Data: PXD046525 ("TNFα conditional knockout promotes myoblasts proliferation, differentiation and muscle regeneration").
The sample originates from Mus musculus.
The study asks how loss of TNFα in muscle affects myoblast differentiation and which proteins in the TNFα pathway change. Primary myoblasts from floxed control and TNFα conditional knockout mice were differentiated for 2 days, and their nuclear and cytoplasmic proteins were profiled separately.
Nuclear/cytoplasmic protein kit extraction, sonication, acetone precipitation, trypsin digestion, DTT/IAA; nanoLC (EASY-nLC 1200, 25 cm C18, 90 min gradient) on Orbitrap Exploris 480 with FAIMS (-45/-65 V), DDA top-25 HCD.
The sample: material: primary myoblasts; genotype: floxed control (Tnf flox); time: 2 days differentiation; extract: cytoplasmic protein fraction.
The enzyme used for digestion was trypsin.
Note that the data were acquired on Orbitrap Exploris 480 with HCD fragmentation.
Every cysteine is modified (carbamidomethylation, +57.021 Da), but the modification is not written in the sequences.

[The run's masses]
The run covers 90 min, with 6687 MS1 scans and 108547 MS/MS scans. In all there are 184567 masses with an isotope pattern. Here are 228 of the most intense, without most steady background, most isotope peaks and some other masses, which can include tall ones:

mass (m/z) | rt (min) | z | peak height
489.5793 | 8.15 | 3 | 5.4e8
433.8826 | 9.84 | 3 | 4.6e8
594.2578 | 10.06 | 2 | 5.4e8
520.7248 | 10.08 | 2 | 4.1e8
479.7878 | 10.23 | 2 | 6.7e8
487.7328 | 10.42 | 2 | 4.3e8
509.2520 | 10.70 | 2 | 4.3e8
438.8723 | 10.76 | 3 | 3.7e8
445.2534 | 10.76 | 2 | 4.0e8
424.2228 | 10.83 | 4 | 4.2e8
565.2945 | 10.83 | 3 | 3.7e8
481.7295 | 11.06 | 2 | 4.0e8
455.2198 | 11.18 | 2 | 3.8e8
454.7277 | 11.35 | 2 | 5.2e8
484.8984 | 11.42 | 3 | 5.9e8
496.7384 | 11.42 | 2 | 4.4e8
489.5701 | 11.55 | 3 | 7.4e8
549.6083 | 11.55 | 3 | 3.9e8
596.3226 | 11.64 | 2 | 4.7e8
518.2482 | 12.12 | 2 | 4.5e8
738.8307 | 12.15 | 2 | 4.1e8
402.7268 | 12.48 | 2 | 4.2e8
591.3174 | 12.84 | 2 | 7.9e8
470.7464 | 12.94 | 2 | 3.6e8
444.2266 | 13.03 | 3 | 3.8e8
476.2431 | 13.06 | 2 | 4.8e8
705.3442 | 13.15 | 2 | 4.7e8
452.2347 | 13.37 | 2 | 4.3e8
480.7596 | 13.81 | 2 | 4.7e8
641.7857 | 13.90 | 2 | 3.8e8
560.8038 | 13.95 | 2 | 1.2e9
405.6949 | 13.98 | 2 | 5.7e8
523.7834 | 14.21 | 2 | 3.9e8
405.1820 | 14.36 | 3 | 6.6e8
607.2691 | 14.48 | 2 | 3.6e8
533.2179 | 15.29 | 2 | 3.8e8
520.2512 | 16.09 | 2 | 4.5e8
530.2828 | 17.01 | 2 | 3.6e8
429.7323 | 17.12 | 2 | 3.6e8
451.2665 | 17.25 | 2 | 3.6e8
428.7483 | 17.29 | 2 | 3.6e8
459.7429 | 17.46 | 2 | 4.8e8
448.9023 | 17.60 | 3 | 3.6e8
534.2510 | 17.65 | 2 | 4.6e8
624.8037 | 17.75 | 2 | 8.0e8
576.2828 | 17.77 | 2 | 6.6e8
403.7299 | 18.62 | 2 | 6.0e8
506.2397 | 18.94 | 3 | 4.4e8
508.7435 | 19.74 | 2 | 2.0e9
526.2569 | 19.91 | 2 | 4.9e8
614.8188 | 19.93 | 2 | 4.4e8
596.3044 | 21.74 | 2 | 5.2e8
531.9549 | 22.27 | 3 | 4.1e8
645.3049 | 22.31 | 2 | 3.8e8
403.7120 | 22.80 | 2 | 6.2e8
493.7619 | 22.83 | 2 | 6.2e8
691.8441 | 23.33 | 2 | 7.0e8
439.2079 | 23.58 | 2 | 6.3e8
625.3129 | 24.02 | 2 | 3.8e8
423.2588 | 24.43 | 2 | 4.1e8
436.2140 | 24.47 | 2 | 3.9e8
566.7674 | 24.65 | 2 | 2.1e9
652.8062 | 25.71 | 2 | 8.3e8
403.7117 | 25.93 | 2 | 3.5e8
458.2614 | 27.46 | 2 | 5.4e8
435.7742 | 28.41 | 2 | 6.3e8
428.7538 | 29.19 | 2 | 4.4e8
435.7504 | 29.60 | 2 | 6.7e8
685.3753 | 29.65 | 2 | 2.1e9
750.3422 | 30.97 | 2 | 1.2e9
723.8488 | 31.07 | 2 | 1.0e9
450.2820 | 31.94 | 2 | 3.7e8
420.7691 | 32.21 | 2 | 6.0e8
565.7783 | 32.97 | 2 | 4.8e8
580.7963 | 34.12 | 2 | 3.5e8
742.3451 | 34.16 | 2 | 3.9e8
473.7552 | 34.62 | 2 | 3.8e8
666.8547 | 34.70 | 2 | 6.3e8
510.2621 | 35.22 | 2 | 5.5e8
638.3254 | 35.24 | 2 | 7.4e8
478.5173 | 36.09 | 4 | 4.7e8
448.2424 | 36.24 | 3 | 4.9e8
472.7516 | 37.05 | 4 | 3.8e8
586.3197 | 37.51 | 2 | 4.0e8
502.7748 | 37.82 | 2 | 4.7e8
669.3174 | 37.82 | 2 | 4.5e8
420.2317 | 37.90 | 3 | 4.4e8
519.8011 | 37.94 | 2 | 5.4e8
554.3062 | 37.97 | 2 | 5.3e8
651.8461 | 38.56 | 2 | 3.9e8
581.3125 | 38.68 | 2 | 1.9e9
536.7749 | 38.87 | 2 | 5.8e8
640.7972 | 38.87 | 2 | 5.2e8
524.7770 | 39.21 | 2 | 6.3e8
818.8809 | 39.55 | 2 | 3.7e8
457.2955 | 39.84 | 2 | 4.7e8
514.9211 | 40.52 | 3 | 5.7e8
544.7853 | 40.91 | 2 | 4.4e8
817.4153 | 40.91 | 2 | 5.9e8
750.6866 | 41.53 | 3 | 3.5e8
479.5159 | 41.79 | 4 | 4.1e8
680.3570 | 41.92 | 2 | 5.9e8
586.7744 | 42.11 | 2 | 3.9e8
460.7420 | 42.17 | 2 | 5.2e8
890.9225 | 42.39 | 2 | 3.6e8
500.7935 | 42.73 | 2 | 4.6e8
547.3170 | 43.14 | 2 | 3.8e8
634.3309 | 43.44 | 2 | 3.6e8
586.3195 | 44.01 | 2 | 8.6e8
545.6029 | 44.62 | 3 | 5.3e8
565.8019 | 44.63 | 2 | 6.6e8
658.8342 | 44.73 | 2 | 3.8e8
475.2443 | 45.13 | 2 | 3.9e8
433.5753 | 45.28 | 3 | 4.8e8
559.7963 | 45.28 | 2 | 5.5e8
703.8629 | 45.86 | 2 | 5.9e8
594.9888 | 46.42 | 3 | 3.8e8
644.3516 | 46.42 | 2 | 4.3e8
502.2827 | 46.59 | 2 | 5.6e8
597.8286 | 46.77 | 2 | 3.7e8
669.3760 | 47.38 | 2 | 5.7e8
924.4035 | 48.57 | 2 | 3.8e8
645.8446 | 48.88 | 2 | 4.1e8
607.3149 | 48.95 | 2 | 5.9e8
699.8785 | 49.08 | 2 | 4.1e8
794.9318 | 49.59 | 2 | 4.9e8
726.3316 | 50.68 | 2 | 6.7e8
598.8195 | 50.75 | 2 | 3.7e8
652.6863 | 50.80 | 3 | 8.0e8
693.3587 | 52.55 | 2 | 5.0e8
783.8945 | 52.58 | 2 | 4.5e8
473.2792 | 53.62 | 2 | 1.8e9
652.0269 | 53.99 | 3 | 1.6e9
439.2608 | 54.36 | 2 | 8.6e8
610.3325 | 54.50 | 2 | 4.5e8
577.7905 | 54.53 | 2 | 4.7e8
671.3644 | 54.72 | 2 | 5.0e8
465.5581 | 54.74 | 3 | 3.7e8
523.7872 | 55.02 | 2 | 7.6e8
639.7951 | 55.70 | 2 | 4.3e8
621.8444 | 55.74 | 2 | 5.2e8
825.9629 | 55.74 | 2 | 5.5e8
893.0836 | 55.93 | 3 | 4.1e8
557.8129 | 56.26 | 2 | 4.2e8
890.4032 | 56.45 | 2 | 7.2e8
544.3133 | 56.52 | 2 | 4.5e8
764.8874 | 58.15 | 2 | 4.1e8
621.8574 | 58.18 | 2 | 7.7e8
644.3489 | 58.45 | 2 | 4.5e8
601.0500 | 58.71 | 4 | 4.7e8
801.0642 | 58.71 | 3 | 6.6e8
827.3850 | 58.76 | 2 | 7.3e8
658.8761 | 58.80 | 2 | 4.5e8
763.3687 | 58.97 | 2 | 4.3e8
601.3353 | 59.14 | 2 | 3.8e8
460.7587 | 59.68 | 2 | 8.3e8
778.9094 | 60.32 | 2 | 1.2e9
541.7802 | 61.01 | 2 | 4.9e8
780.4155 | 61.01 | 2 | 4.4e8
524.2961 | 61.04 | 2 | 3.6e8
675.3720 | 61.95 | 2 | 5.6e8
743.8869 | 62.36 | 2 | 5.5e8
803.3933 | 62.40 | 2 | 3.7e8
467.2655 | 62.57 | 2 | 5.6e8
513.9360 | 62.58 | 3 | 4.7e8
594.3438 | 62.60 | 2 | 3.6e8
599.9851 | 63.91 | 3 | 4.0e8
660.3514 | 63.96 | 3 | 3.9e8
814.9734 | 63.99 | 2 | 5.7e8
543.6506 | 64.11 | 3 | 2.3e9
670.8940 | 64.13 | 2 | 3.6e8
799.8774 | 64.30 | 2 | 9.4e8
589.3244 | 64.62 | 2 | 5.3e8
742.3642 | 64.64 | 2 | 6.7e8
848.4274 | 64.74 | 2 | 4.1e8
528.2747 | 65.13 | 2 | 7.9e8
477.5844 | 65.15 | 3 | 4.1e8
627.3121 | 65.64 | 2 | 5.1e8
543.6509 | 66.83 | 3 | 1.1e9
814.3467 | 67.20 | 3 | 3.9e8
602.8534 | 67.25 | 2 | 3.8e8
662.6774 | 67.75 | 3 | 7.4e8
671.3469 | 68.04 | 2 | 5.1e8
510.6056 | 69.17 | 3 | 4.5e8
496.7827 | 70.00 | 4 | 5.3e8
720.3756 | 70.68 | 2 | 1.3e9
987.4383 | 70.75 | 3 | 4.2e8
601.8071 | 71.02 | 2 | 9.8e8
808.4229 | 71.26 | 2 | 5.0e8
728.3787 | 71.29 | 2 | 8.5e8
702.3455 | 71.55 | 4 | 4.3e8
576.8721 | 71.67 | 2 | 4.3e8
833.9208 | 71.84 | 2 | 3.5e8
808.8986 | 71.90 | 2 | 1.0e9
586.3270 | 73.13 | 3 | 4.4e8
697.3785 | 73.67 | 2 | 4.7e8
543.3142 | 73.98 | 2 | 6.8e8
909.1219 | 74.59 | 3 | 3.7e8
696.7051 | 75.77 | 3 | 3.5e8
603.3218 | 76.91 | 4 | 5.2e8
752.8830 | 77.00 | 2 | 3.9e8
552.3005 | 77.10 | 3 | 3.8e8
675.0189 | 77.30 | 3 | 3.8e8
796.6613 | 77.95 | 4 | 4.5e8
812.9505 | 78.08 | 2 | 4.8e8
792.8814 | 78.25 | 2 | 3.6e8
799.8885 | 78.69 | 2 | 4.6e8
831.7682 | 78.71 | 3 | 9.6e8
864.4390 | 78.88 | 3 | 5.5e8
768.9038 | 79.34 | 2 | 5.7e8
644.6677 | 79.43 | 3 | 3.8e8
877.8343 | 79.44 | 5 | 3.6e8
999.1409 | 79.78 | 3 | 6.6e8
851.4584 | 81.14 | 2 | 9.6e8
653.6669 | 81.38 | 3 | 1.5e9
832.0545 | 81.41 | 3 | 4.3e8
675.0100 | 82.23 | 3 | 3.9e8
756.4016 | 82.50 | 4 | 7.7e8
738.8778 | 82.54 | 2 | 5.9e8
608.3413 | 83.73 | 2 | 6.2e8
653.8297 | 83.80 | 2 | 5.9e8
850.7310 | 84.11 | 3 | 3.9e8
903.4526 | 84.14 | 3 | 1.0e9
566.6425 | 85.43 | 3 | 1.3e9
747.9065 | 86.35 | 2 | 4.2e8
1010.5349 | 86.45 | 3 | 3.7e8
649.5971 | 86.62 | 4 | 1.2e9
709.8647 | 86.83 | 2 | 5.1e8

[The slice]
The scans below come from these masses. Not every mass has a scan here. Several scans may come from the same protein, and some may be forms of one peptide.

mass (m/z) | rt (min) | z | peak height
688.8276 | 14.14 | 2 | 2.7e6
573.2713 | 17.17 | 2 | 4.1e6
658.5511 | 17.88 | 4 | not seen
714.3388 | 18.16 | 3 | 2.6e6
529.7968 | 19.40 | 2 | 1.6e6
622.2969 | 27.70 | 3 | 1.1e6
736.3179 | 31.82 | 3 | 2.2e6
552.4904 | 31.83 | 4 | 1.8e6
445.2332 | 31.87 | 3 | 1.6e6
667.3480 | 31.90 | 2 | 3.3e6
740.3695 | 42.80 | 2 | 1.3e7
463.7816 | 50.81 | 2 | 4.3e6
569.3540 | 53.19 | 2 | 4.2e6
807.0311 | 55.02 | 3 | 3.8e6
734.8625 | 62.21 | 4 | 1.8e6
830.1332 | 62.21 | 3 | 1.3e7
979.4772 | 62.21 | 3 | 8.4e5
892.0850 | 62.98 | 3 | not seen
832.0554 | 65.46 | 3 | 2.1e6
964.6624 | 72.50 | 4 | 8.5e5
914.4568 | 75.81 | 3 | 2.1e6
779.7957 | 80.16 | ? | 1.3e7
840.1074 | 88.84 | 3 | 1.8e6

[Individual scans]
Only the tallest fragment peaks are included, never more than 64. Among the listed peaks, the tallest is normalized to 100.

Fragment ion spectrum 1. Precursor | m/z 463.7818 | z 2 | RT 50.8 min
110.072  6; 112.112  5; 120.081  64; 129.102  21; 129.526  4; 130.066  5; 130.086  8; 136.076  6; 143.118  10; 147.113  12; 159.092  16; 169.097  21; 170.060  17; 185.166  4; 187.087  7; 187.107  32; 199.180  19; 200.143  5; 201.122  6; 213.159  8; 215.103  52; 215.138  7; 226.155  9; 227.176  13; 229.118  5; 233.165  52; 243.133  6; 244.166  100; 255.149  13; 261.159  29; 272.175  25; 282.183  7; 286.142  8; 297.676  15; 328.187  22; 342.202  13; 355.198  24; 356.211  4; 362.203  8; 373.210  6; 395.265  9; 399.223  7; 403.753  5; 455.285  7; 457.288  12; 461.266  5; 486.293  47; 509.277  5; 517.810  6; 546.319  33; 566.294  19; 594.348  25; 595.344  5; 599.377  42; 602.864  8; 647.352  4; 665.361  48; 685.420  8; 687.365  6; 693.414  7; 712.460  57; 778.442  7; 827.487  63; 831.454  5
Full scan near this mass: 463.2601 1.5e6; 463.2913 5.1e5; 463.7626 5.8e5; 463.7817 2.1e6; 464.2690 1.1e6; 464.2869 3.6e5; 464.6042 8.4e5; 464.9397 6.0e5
Peptide matches:
1. VDLILEPK	99%
Source protein: WASH complex subunit 2 (Washc2, Q6PGL7)
Explained peaks: y2 at 244.166; y7 at 827.487; y6 at 712.460; b2 at 215.103; y4 at 486.293; y5 at 599.377; a2 at 187.107; y3-H2O at 355.198; b3 at 328.187; y1-H2O at 129.102; LI-CO internal at 199.180; LI internal at 227.176; DLI internal at 342.202; y1 at 147.113; y2-H2O at 226.155; y1-NH3 at 130.086; LE-CO internal at 215.138; DLIL internal at 455.285; y3 at 373.210; DL-CO internal at 201.122; LE internal at 243.133; DL internal at 229.118
Apparently also in the isolation window: FLVGFTNK (2+, m/z 463.26): b2 at 261.159; y3 at 362.203; y5 at 566.294; y6 at 665.361; y7 at 778.442

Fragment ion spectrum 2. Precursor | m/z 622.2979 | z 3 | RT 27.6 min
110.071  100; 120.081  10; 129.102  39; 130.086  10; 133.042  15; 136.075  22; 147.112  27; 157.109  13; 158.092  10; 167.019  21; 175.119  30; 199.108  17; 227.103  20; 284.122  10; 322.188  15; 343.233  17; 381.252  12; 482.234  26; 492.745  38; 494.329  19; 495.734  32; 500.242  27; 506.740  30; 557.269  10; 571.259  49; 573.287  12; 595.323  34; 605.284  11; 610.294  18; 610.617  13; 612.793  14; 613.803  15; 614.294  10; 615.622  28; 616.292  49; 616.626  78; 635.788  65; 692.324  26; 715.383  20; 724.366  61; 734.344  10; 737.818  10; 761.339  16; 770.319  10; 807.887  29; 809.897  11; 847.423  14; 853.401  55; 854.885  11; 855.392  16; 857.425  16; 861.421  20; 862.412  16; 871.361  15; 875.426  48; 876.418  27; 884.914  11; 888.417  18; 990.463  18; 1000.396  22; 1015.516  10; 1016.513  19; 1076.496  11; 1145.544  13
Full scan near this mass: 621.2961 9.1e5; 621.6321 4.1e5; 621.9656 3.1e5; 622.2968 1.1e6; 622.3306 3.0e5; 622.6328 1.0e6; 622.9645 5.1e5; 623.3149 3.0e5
Peptide matches:
1. RPLGFGSCHEELYSGR	99%
Source protein: DISP complex protein LRCH3 (Lrch3, Q8BVU0)
Explained peaks: H immonium at 110.071; p-NH3+++ at 616.626; b11++ at 635.788; y6 at 724.366; y7 at 853.401; b10++ at 571.259; p-H2O+++ at 616.292; b8 at 875.426; y5 at 595.323; y8++ at 495.734; y1 at 175.119; b9++ at 506.740; y4 at 482.234; b12++ at 692.324; Y immonium at 136.075; b7 at 715.383; y8 at 990.463; y15++ iso1 at 855.392; C(cam) immonium at 133.042; a8 at 847.423; y1-H2O at 157.109; y15++ at 854.885; F immonium at 120.081; y1-NH3 at 158.092

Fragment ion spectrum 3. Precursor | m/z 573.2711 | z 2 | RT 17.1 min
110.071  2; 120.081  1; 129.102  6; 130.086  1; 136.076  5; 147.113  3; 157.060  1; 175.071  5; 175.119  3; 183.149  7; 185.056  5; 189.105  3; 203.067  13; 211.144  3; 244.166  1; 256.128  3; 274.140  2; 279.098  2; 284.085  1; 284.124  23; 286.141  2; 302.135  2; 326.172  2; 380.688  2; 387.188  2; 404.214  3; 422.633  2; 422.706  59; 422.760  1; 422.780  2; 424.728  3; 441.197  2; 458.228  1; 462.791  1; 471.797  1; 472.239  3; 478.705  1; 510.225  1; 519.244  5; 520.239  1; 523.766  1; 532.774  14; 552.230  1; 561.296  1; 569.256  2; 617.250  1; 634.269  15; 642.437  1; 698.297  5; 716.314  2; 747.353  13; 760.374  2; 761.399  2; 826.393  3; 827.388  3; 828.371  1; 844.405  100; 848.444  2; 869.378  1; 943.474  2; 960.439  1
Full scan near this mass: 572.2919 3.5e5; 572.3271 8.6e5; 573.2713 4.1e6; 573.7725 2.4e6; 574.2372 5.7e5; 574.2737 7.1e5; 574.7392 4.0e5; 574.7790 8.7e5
Peptide matches:
1. DSVPLDDQEK	99%
Source protein: GPI-anchor transamidase component PIGS (Pigs, Q6PD26)
Explained peaks: y7 at 844.405; y7++ at 422.706; b3-H2O at 284.124; y5 at 634.269; b2 at 203.067; y6 at 747.353; PL-CO internal at 183.149; y1-H2O at 129.102; PLDDQE internal at 698.297; b2-H2O at 185.056; a2 at 175.071; y4 at 519.244; y1 at 147.113; y3 at 404.214; PL internal at 211.144; y7-H2O at 826.393; y8++ at 472.239; PLD internal at 326.172; PLDDQ internal at 569.256; y8 at 943.474; PLDD internal at 441.197; b3 at 302.135; y3-NH3 at 387.188; a3 at 274.140; y1-NH3 at 130.086

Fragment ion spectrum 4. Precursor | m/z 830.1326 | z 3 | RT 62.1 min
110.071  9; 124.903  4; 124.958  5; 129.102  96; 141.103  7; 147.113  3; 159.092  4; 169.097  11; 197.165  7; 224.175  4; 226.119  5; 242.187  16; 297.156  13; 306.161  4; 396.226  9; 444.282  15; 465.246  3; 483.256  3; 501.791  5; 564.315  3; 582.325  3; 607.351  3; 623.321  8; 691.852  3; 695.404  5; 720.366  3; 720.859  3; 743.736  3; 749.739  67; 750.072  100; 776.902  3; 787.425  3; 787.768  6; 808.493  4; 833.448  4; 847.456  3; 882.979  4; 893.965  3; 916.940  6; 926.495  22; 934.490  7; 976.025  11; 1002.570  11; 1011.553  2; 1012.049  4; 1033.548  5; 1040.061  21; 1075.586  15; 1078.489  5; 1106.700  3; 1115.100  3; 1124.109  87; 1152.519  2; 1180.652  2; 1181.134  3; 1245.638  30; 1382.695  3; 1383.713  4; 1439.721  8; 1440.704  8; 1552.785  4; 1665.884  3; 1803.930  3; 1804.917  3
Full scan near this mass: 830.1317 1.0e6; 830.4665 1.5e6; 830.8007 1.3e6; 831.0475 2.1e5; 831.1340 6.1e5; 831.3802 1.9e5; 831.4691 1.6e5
Peptide matches:
1. KIPAGAVSVLLGHPDVSGSTSAPSLK	99%
Source protein: WASH complex subunit 2 (Washc2, Q6PGL7)
Explained peaks: y24+++ iso1 at 750.072; y1-H2O at 129.102; y24++ at 1124.109; y24+++ at 749.739; y13 at 1245.638; y19++ at 926.495; y22++ at 1040.061; b2 at 242.187; y4 at 444.282; y23++ at 1075.586; PAGA internal at 297.156; y20++ at 976.025; PA internal at 169.097; PAGAV internal at 396.226; H immonium at 110.071; y15 at 1439.721; y13++ at 623.321; PA-CO internal at 141.103; y10 at 934.490; PAG internal at 226.119; y11 at 1033.548; y17++ at 833.448; y18++ at 882.979; y16 at 1552.785; y21++ iso1 at 1012.049; b2-H2O at 224.175; y16++ at 776.902; y14++ at 691.852; y15++ at 720.366; b12 at 1106.700; PAGAVS internal at 483.256; y9 at 847.456; y17 at 1665.884; y1 at 147.113; b24++ at 1115.100; y14 at 1382.695; y21++ at 1011.553; y25++ at 1180.652

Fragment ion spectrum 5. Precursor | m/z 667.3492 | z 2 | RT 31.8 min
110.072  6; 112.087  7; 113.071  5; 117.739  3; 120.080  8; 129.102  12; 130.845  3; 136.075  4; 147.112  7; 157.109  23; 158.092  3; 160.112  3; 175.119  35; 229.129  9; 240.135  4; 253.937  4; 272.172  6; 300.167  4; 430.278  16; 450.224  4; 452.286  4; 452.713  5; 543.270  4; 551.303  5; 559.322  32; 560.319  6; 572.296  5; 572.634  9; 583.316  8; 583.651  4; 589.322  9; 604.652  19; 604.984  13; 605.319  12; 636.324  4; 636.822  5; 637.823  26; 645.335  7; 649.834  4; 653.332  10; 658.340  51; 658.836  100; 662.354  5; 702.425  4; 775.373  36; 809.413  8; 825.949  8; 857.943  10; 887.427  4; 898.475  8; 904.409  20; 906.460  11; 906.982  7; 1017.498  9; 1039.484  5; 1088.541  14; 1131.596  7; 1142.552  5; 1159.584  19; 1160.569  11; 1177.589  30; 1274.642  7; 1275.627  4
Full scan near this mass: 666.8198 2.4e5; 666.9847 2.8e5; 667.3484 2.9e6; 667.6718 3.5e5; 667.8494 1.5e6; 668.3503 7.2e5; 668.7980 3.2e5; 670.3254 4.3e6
Peptide matches:
1. RPTSFADELAAR	99%
Source protein: WASH complex subunit 2 (Washc2, Q6PGL7)
Explained peaks: p-NH3++ at 658.836; p-H2O++ at 658.340; b7 at 775.373; y1 at 175.119; y5 at 559.322; y11 at 1177.589; y1-H2O at 157.109; b8 at 904.409; b11 at 1159.584; y4 at 430.278; b10 at 1088.541; y11-NH3 at 1160.569; b9 at 1017.498; y2-NH3 at 229.129; F immonium at 120.080; R-NH3 immonium at 112.087; b8++ at 452.713; b11-NH3 at 1142.552; y3-NH3 at 300.167; y1-NH3 at 158.092

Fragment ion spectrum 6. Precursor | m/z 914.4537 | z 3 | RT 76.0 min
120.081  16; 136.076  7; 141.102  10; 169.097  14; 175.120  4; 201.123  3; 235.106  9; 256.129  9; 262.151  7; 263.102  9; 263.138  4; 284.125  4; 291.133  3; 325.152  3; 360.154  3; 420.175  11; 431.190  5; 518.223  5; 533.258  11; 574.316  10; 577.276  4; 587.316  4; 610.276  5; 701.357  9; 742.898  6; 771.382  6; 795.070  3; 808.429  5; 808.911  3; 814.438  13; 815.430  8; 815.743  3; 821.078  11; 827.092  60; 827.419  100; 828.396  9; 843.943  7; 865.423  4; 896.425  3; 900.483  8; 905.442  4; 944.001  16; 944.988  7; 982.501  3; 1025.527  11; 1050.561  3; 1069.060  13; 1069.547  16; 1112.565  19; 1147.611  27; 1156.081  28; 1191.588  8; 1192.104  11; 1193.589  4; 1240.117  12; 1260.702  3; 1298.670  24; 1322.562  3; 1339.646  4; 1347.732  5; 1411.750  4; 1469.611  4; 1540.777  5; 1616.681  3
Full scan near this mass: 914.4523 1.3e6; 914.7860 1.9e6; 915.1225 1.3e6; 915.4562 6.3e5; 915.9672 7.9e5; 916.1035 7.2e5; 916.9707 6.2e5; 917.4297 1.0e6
Peptide matches:
1. FDPASSSYSLAMHSLPHVINPVESR	99%
Source protein: GPI-anchor transamidase component PIGS (Pigs, Q6PD26)
Explained peaks: y21++ at 1156.081; y10 at 1147.611; y20++ at 1112.565; y17++ at 944.001; F immonium at 120.081; PA internal at 169.097; y7 at 814.438; y19++ at 1069.060; y23++ at 1240.117; y18++ at 1025.527; PA-CO internal at 141.102; y10++ at 574.316; b2 at 263.102; PAS internal at 256.129; y6 at 701.357; a2 at 235.106; y22++ at 1191.588; y16++ at 900.483; y2 at 262.151; y15++ at 843.943; Y immonium at 136.076; y13++ at 742.898; b5 at 518.223; b4 at 431.190; y14++ at 808.429; y12 at 1347.732; DPA internal at 284.125; y5 at 587.316; y1 at 175.120; y24+++ at 865.423; b3 at 360.154; y11 at 1260.702; SL internal at 201.123; y9 at 1050.561

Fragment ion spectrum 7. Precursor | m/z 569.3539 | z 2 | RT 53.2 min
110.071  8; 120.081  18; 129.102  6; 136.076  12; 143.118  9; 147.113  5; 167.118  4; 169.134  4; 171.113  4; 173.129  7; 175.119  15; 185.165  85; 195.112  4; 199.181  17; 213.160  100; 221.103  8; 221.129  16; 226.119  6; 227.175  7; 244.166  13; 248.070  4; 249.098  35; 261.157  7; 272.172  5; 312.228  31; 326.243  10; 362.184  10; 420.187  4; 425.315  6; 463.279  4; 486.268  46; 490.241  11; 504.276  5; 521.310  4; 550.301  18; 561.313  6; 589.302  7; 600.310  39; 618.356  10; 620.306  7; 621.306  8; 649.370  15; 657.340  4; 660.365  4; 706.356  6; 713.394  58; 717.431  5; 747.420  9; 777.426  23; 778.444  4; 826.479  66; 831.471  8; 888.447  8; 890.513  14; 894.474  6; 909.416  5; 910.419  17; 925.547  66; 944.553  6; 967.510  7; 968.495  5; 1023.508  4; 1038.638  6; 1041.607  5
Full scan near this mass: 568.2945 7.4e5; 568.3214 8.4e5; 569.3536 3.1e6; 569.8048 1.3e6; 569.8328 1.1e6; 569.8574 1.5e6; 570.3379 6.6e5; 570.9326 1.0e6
Peptide matches:
1. VLVLLNPQGGK	99%
Source protein: Sphingosine kinase 1 (Sphk1, Q8CI15)
Explained peaks: b2 at 213.160; a2 at 185.165; y9 at 925.547; y8 at 826.479; y7 at 713.394; y5 at 486.268; y6 at 600.310; b3 at 312.228; LL-CO internal at 199.181; LVL internal at 326.243; LL internal at 227.175; y3 at 261.157; b4 at 425.315; y1-H2O at 129.102; PQ internal at 226.119; y10 at 1038.638; y1 at 147.113; y9++ at 463.279

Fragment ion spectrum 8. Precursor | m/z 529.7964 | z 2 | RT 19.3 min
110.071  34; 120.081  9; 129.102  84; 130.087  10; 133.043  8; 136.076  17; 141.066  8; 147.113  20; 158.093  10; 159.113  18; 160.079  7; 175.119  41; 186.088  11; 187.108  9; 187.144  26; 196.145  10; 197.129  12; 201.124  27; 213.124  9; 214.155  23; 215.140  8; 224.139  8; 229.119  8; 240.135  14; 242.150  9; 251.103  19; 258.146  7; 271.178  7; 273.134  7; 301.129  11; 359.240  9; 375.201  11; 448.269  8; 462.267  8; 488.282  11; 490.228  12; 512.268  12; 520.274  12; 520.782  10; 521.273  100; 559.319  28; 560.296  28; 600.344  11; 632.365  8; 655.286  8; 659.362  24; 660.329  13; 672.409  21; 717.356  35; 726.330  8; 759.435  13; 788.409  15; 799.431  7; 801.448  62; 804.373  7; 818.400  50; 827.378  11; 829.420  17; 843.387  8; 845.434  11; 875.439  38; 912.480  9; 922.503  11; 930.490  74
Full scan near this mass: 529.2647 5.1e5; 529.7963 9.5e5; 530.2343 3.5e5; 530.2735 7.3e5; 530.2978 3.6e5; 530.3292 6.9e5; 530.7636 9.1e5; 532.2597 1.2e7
Peptide matches:
1. KEELAEALR	99%
Source protein: DNA replication licensing factor MCM4 (Mcm4, P49717)
Explained peaks: y8 at 930.490; y7 at 801.448; y1 at 175.119; y5 at 559.319; y6 at 672.409; b2-H2O at 240.135; y4 at 488.282; y1-NH3 at 158.093; y3 at 359.240; y8-H2O at 912.480; y2-NH3 at 271.178; b2 at 258.146

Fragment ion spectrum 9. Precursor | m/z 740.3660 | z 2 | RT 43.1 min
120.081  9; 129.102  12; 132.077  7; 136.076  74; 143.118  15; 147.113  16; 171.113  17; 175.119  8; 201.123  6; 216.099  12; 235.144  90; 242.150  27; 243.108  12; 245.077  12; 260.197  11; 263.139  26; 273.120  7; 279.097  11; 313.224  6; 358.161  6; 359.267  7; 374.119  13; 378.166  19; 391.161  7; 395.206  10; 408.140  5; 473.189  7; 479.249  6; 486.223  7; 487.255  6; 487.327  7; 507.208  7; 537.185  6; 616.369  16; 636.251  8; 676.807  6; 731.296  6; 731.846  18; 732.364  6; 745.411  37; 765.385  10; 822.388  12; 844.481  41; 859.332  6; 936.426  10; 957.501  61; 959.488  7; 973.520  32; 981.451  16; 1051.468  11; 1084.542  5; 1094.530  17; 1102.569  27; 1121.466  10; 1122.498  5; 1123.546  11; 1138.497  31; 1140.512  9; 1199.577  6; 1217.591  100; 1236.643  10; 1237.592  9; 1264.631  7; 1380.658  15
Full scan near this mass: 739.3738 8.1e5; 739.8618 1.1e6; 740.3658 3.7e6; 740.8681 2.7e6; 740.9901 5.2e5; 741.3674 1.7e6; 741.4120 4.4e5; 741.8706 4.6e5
Peptide matches:
1. VYDEEVEEQVLK	99%
Source protein: WASH complex subunit 2 (Washc2, Q6PGL7)
Explained peaks: y10 at 1217.591; a2 at 235.144; Y immonium at 136.076; y7 at 844.481; y6 at 745.411; y8 at 973.520; y9 at 1102.569; b2 at 263.139; b3 at 378.166; p-NH3++ at 731.846; y5 at 616.369; y1 at 147.113; y11 at 1380.658; DEE internal at 374.119; y1-H2O at 129.102; DE internal at 245.077; YD internal at 279.097; y2 at 260.197; b9 at 1121.466; b5 at 636.251; DEEV internal at 473.189; VEEQ internal at 486.223; b4 at 507.208; y4 at 487.327; y3 at 359.267; YDEE internal at 537.185; EEV internal at 358.161; y10-H2O at 1199.577; YDE internal at 408.140

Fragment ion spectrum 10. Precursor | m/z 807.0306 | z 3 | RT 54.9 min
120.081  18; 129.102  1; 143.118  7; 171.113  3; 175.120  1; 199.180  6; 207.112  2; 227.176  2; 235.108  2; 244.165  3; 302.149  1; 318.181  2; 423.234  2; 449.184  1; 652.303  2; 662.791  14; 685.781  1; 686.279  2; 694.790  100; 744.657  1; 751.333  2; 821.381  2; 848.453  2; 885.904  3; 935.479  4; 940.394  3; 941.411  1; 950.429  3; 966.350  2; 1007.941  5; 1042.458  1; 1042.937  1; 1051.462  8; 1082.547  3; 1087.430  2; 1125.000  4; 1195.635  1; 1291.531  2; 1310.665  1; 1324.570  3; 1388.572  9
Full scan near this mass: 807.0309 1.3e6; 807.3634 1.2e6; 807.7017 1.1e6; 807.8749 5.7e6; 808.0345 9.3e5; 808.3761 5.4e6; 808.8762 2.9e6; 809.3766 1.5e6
Peptide matches:
1. GLFSDEEDSEDLFSSQSSSKPK	99%
Source protein: WASH complex subunit 2 (Washc2, Q6PGL7)
Explained peaks: F immonium at 120.081; y19++ at 1051.462; a2 at 143.118; y18++ at 1007.941; y9 at 935.479; y20++ at 1125.000; y10 at 1082.547; b2 at 171.113; y17++ at 950.429; y16++ at 885.904; y2 at 244.165; y15++ at 821.381; b3 at 318.181; y8 at 848.453; y12 at 1310.665; y17-H2O++ at 941.411; y19-NH3++ at 1042.937; y19-H2O++ at 1042.458; y1-H2O at 129.102; y11 at 1195.635
Apparently also in the isolation window: IIPGFM(ox)CQGGDFTR (2+, m/z 807.87): y1 at 175.120; b2 at 227.176; y3 at 423.234; y6 at 652.303; y8 at 940.394; y9 at 1087.430; y12 at 1388.572

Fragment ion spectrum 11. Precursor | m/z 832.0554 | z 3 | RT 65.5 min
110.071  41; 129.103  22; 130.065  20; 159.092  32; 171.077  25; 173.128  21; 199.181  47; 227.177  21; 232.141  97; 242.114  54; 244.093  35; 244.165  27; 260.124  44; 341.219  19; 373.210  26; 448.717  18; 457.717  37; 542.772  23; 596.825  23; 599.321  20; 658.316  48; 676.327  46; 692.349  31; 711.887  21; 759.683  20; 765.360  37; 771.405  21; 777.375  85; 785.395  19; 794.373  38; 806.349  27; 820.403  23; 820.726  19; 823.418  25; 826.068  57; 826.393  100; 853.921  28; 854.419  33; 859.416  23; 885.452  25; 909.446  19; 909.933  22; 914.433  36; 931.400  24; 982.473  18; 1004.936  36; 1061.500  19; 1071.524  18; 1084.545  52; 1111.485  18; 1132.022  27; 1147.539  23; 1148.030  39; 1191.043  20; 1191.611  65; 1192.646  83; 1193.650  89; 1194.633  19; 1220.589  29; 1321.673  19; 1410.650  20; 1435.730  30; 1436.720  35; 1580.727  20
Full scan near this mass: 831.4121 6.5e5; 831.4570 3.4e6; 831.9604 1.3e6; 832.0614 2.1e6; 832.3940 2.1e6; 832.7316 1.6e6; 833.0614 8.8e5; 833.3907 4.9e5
Peptide matches:
1. TSALLFSSDEEDQWNIADSHTK	90%
Source protein: WASH complex subunit 2 (Washc2, Q6PGL7)
Explained peaks: b3-H2O at 242.114; y6 at 658.316; b3 at 260.124; H immonium at 110.071; y17++ at 1004.936; W immonium at 159.092; b4 at 373.210; b2-H2O at 171.077; y8 at 885.452; y16++ at 931.400; y1-H2O at 129.103; y7 at 771.405; y9 at 1071.524
Apparently also in the isolation window: LSSDQEQHWWIGLHTLESDGR (3+, m/z 832.06): y2 at 232.141; y6 at 676.327; y7 at 777.375; y8 at 914.433; y10 at 1084.545; b9 at 1111.485; b11 at 1410.650

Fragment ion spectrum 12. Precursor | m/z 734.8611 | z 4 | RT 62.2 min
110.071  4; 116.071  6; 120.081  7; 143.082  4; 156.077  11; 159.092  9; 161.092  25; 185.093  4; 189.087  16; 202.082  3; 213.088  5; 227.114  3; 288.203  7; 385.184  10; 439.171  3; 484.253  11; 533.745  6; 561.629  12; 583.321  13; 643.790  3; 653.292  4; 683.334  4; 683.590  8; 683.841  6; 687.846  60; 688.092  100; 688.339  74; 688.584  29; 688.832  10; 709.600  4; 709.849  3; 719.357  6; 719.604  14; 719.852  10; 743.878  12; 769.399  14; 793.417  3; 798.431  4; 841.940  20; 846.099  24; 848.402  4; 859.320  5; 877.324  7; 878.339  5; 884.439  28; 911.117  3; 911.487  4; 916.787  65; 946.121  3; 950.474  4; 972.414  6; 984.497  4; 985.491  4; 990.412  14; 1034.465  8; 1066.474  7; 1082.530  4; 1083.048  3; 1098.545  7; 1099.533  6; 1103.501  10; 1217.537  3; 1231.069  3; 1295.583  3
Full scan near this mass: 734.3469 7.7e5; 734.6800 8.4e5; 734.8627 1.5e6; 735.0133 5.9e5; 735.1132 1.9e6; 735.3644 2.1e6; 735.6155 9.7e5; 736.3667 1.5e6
Peptide matches:
1. TSPDSERPPASEPVWERPWSVEEIR	90%
Source protein: WASH complex subunit 2 (Washc2, Q6PGL7)
Explained peaks: y23++++ iso1 at 688.092; y23++++ iso2 at 688.339; y23+++ at 916.787; y23++++ at 687.846; y23++++ iso3 at 688.584; y22+++ at 884.439; a2 at 161.092; y21+++ at 846.099; y13++ at 841.940; b2 at 189.087; y13+++ at 561.629; y11++ at 743.878; W immonium at 159.092; y2 at 288.203; y16++ at 985.491; y24++++ at 709.600; y12++ at 793.417; y24++++ iso1 at 709.849

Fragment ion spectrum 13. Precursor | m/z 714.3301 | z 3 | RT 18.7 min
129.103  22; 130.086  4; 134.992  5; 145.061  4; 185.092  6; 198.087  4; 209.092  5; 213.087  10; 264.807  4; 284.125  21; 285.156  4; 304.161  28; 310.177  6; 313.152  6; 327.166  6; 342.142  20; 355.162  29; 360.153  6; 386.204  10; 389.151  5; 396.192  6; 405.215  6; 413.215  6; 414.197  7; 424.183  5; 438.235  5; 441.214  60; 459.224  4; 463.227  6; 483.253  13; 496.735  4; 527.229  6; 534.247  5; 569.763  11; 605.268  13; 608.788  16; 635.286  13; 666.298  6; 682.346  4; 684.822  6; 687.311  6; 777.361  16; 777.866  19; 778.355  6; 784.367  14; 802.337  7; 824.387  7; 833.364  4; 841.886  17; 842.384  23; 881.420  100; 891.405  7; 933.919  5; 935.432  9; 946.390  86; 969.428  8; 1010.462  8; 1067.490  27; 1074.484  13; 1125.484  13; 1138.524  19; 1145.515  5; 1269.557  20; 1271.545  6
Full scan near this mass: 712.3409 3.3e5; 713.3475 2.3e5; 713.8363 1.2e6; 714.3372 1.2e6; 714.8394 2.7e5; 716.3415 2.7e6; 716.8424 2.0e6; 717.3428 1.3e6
Peptide matches:
1. GSQSVEGAGVMAGEPPSHSSGGR	99%
Source protein: WASH complex subunit 2 (Washc2, Q6PGL7)
Explained peaks: y9 at 881.420; y9++ at 441.214; AGEP internal at 355.162; y11 at 1067.490; y18++ iso1 at 842.384; GEP internal at 284.125; y13 at 1269.557; b4-H2O at 342.142; y17++ iso1 at 777.866; y12 at 1138.524; y18++ at 841.886; y17++ at 777.361; y8 at 784.367; b12 at 1074.484; y13++ at 635.286; y12++ at 569.763; y10 at 1010.462; y19++ at 891.405; y5 at 463.227; y14++ at 684.822; b4 at 360.153; PS internal at 185.092; y7 at 687.311; y11++ at 534.247; MAGE internal at 389.151; y18-NH3++ at 833.364; b2 at 145.061; y10-H2O++ at 496.735; b5 at 459.224; GAGV internal at 285.156

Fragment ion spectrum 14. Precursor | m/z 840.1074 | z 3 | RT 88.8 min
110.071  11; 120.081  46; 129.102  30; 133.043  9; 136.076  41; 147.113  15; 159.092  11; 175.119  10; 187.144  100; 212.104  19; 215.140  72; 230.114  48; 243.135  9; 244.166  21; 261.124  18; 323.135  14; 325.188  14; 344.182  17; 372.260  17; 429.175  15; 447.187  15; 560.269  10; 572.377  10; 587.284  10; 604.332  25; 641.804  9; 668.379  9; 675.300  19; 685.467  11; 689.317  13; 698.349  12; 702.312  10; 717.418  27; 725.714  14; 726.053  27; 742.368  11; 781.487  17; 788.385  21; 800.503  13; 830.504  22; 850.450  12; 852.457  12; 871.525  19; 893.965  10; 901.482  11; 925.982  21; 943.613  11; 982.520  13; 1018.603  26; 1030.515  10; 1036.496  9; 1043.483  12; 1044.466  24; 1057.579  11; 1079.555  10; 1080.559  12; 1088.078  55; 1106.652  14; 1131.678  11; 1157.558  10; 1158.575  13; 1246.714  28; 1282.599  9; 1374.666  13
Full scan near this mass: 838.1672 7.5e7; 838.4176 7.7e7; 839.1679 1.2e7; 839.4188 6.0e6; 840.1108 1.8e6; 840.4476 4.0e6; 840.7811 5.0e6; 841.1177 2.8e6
Peptide matches:
1. TLEPNLFDDNIDIFADLTVKPK	99%
Source protein: WASH complex subunit 2 (Washc2, Q6PGL7)
Explained peaks: a2 at 187.144; b2 at 215.140; y19++ at 1088.078; F immonium at 120.081; y1-H2O at 129.102; y11 at 1246.714; y19+++ iso1 at 726.053; y9 at 1018.603; y2 at 244.166; y16++ at 925.982; PN internal at 212.104; y8 at 871.525; y3 at 372.260; b3 at 344.182; y1 at 147.113; PNL internal at 325.188; y19+++ at 725.714; y17++ at 982.520; y15++ at 852.457; y10 at 1131.678; y6 at 685.467; y19-NH3++ at 1079.555; y5 at 572.377; PNLFD internal at 587.284; PNLFDD internal at 702.312; LE internal at 243.135

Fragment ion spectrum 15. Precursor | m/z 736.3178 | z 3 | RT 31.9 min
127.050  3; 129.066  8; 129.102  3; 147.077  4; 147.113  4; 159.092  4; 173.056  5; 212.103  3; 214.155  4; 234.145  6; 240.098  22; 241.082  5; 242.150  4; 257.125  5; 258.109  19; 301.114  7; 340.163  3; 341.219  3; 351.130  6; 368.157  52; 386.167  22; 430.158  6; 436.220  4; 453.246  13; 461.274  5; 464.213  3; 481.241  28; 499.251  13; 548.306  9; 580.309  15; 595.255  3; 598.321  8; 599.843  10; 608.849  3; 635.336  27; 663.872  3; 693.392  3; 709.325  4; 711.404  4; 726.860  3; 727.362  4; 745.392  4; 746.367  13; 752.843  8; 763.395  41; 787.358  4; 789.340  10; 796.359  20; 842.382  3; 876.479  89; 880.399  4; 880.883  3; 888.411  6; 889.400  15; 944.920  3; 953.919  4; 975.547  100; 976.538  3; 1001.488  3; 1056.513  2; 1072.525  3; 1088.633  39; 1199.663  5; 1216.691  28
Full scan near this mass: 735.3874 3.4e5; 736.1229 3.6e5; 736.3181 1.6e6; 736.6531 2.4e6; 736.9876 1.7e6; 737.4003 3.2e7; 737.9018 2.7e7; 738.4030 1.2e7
Peptide matches:
1. GDQEWSSETDALVGHHQSHS	99%
Source protein: Transmembrane protein 179B (Tmem179b, Q9CY24)
Explained peaks: y7-H2O++ at 386.167; y15++ at 796.359; y16++ at 889.400; y7 at 789.340; y14++ at 752.843; b3 at 301.114; y8 at 888.411; b4 at 430.158; b2 at 173.056; y17++ at 953.919; y15-H2O++ at 787.358; y13++ at 709.325; W immonium at 159.092; y16-H2O++ at 880.399; y5 at 595.255; y16-NH3++ at 880.883; y17-H2O++ at 944.920; y9 at 1001.488; y10 at 1072.525

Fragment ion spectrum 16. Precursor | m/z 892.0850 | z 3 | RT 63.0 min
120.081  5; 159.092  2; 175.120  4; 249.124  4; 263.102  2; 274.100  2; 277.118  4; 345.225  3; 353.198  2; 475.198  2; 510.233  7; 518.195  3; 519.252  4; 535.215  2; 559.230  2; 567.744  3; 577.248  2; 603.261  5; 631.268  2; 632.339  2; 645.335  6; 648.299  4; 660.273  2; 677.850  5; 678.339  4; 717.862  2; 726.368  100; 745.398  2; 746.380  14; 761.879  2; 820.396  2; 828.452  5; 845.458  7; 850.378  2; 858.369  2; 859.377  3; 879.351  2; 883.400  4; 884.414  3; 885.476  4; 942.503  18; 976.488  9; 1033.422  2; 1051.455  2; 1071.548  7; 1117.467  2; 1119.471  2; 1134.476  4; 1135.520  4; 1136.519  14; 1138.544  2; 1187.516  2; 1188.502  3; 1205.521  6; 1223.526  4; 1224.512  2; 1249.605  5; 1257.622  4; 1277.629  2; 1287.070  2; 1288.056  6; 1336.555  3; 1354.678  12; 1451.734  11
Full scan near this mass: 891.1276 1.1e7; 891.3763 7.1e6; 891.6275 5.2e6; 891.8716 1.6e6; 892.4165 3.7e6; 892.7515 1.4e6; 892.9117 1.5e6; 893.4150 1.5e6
Peptide matches:
1. MASGQTSSETATAPPWEGGPVLSAADR	99%
Source protein: WASH complex subunit 2 (Washc2, Q6PGL7)
Explained peaks: y14++ at 726.368; y10 at 942.503; y13 at 1354.678; y14 at 1451.734; y11 at 1071.548; PPWE internal at 510.233; b13-H2O at 1205.521; y8 at 828.452; y13++ at 677.850; y5 at 519.252; y1 at 175.120; b12-H2O at 1134.476; b13 at 1223.526; y12 at 1257.622; y9 at 885.476; W immonium at 159.092; y6 at 632.339; b5 at 475.198; y15++ at 761.879; b11-H2O at 1033.422; b9 at 879.351; y14-NH3++ at 717.862

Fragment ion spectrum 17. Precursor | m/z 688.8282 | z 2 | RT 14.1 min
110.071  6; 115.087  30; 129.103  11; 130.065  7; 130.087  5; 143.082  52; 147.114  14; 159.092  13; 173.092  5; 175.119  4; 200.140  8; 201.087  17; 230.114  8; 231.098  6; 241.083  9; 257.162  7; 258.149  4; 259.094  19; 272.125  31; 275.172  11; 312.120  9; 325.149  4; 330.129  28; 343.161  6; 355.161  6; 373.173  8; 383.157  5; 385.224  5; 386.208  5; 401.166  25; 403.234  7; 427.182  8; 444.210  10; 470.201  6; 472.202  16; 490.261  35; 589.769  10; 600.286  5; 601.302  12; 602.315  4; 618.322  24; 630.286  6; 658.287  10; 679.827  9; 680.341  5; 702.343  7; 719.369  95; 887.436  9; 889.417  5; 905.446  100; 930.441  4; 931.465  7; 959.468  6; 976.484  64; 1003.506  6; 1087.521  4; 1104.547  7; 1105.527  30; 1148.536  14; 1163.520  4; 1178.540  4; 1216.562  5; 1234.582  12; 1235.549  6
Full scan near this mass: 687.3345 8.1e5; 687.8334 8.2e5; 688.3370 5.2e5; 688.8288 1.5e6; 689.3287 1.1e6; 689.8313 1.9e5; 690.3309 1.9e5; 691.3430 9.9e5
Peptide matches:
1. AAEEAWTQSQQK	99%
Source protein: DnaJ homolog subfamily C member 1 (Dnajc1, Q61712)
Explained peaks: y7 at 905.446; y6 at 719.369; y8 at 976.484; b2 at 143.082; y4 at 490.261; b3 at 272.125; a2 at 115.087; y9 at 1105.527; AEE internal at 330.129; b4 at 401.166; y5 at 618.322; EE internal at 259.094; AE internal at 201.087; b5 at 472.202; y1 at 147.114; W immonium at 159.092; y10 at 1234.582; y5-NH3 at 601.302; y1-H2O at 129.103; y2 at 275.172; b6 at 658.287; a5 at 444.210; AEE-H2O internal at 312.120; EE-H2O internal at 241.083; y7-H2O at 887.436; p-H2O++ at 679.827; TQ internal at 230.114; a4 at 373.173; y6-NH3 at 702.343; y3 at 403.234; y2-H2O at 257.162; EE-CO internal at 231.098; a6 at 630.286; y8-NH3 at 959.468; AE-CO internal at 173.092; y1-NH3 at 130.087; y10-H2O at 1216.562; b4-H2O at 383.157; y3-NH3 at 386.208; y9-H2O at 1087.521; y2-NH3 at 258.149

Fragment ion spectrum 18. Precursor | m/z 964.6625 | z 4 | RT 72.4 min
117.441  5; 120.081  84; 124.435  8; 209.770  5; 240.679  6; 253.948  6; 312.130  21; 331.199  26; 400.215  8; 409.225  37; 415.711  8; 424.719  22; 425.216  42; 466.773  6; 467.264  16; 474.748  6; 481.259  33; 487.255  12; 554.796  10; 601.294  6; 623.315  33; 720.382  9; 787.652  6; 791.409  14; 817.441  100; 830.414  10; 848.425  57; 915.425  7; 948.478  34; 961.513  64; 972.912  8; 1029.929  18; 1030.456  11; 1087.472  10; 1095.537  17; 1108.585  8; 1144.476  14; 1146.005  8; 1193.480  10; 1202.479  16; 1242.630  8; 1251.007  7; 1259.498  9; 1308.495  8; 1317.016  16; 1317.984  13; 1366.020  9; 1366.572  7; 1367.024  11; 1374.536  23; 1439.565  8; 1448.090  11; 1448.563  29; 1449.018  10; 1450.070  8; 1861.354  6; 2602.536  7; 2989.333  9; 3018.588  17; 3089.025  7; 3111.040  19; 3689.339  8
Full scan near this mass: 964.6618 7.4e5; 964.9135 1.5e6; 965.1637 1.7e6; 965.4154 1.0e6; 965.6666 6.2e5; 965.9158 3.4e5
Peptide matches:
1. SSHLPTPAGLFDDDDNDNDEDDNNFFMPSSSKPSK	99%
Source protein: WASH complex subunit 2 (Washc2, Q6PGL7)
Explained peaks: y8 at 817.441; F immonium at 120.081; b10 at 961.513; b9 at 848.425; b4 at 425.216; y8++ at 409.225; y9 at 948.478; b10++ at 481.259; b6 at 623.315; y3 at 331.199; y24++ at 1374.536; b9++ at 424.719; b3 at 312.130; y18++ at 1029.929; y10 at 1095.537; y23++ at 1317.016; y20++ at 1144.476; b8 at 791.409; PSSSK internal at 487.255; y25++ at 1448.090; y19++ at 1087.472; b22++ at 1193.480; b11++ at 554.796; b9-H2O at 830.414; y24-NH3++ at 1366.020; y22++ at 1259.498; y7 at 720.382; b11 at 1108.585; y23-NH3++ at 1308.495; y17++ at 972.912; y25-NH3++ at 1439.565; y11 at 1242.630; y8-H2O++ at 400.215; b9-H2O++ at 415.711; y22-NH3++ at 1251.007; y9++ at 474.748

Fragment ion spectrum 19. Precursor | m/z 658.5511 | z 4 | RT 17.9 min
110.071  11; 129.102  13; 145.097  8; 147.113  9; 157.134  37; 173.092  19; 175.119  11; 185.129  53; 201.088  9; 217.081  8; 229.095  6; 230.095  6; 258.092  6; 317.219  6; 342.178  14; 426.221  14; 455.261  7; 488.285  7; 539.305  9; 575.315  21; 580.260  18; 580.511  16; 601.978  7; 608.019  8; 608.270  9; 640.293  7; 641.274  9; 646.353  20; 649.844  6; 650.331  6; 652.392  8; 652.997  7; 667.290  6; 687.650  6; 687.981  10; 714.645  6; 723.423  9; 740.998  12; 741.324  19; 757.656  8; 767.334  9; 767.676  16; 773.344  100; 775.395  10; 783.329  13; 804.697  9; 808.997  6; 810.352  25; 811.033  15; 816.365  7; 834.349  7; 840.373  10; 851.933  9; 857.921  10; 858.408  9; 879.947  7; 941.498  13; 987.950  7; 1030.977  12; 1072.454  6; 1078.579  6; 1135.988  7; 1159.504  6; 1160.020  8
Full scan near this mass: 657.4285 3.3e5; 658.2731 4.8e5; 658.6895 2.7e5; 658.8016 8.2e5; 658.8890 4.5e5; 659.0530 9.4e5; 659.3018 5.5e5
Peptide matches:
1. IAEPCSCVHCHTTHSMALIHNR	99%
Source protein: DNA replication licensing factor MCM4 (Mcm4, P49717)
Explained peaks: y19+++ at 773.344; b2 at 185.129; a2 at 157.134; AE-CO internal at 173.092; y19++++ at 580.260; y19++++ iso1 at 580.511; y3 at 426.221; y8 at 941.498; y17++ at 1030.977; y18+++ at 740.998; y1 at 175.119; H immonium at 110.071; y17+++ iso1 at 687.981; y14++ at 857.921; y4 at 539.305; AE internal at 201.088; y6 at 723.423; y5 at 652.392; y20+++ at 816.365; PC-CO internal at 230.095; y19++ at 1159.504; PC internal at 258.092; y9 at 1078.579; y17+++ at 687.650

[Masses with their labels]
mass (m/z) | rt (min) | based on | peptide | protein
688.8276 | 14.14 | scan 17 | AAEEAWTQSQQK | Dnajc1
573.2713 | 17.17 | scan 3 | DSVPLDDQEK | Pigs
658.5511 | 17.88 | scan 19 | IAEPCSCVHCHTTHSMALIHNR | Mcm4
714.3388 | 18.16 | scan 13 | GSQSVEGAGVMAGEPPSHSSGGR | Washc2
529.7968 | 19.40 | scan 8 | KEELAEALR | Mcm4
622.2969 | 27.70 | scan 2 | RPLGFGSCHEELYSGR | Lrch3
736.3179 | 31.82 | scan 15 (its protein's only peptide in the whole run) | GDQEWSSETDALVGHHQSHS | Tmem179b (rests on one peptide)
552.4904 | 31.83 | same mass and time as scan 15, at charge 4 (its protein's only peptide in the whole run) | GDQEWSSETDALVGHHQSHS | Tmem179b (rests on one peptide)
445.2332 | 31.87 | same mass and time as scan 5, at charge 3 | RPTSFADELAAR | Washc2
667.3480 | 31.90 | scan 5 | RPTSFADELAAR | Washc2
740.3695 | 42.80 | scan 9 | VYDEEVEEQVLK | Washc2
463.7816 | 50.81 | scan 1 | VDLILEPK | Washc2
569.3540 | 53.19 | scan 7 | VLVLLNPQGGK | Sphk1
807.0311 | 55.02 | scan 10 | GLFSDEEDSEDLFSSQSSSKPK | Washc2
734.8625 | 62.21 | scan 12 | TSPDSERPPASEPVWERPWSVEEIR | Washc2
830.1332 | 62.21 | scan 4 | KIPAGAVSVLLGHPDVSGSTSAPSLK | Washc2
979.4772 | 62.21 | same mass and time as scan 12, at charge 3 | TSPDSERPPASEPVWERPWSVEEIR | Washc2
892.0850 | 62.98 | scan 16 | MASGQTSSETATAPPWEGGPVLSAADR | Washc2
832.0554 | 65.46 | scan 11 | TSALLFSSDEEDQWNIADSHTK | Washc2
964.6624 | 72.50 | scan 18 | SSHLPTPAGLFDDDDNDNDEDDNNFFMPSSSKPSK | Washc2
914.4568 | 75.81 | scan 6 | FDPASSSYSLAMHSLPHVINPVESR | Pigs
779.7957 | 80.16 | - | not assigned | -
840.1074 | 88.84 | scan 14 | TLEPNLFDDNIDIFADLTVKPK | Washc2

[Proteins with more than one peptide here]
- Scans 1, 4, 5, 9, 10, 11, 12, 13, 14, 16 and 18: 11 peptides of WASH complex subunit 2 (Washc2, Q6PGL7). These scans cover residues 4-28, 98-109, 168-175, 281-292, 394-419, 432-466, 530-551, 607-628, 1082-1108, 1136-1158 and 1250-1271 of its 1334 residues.
- Scans 3 and 6: 2 peptides of GPI-anchor transamidase component PIGS (Pigs, Q6PD26). These scans cover residues 72-81 and 286-310 of its 555 residues.
- Scans 8 and 19: 2 peptides of DNA replication licensing factor MCM4 (Mcm4, P49717). These scans cover residues 321-342 and 797-805 of its 862 residues.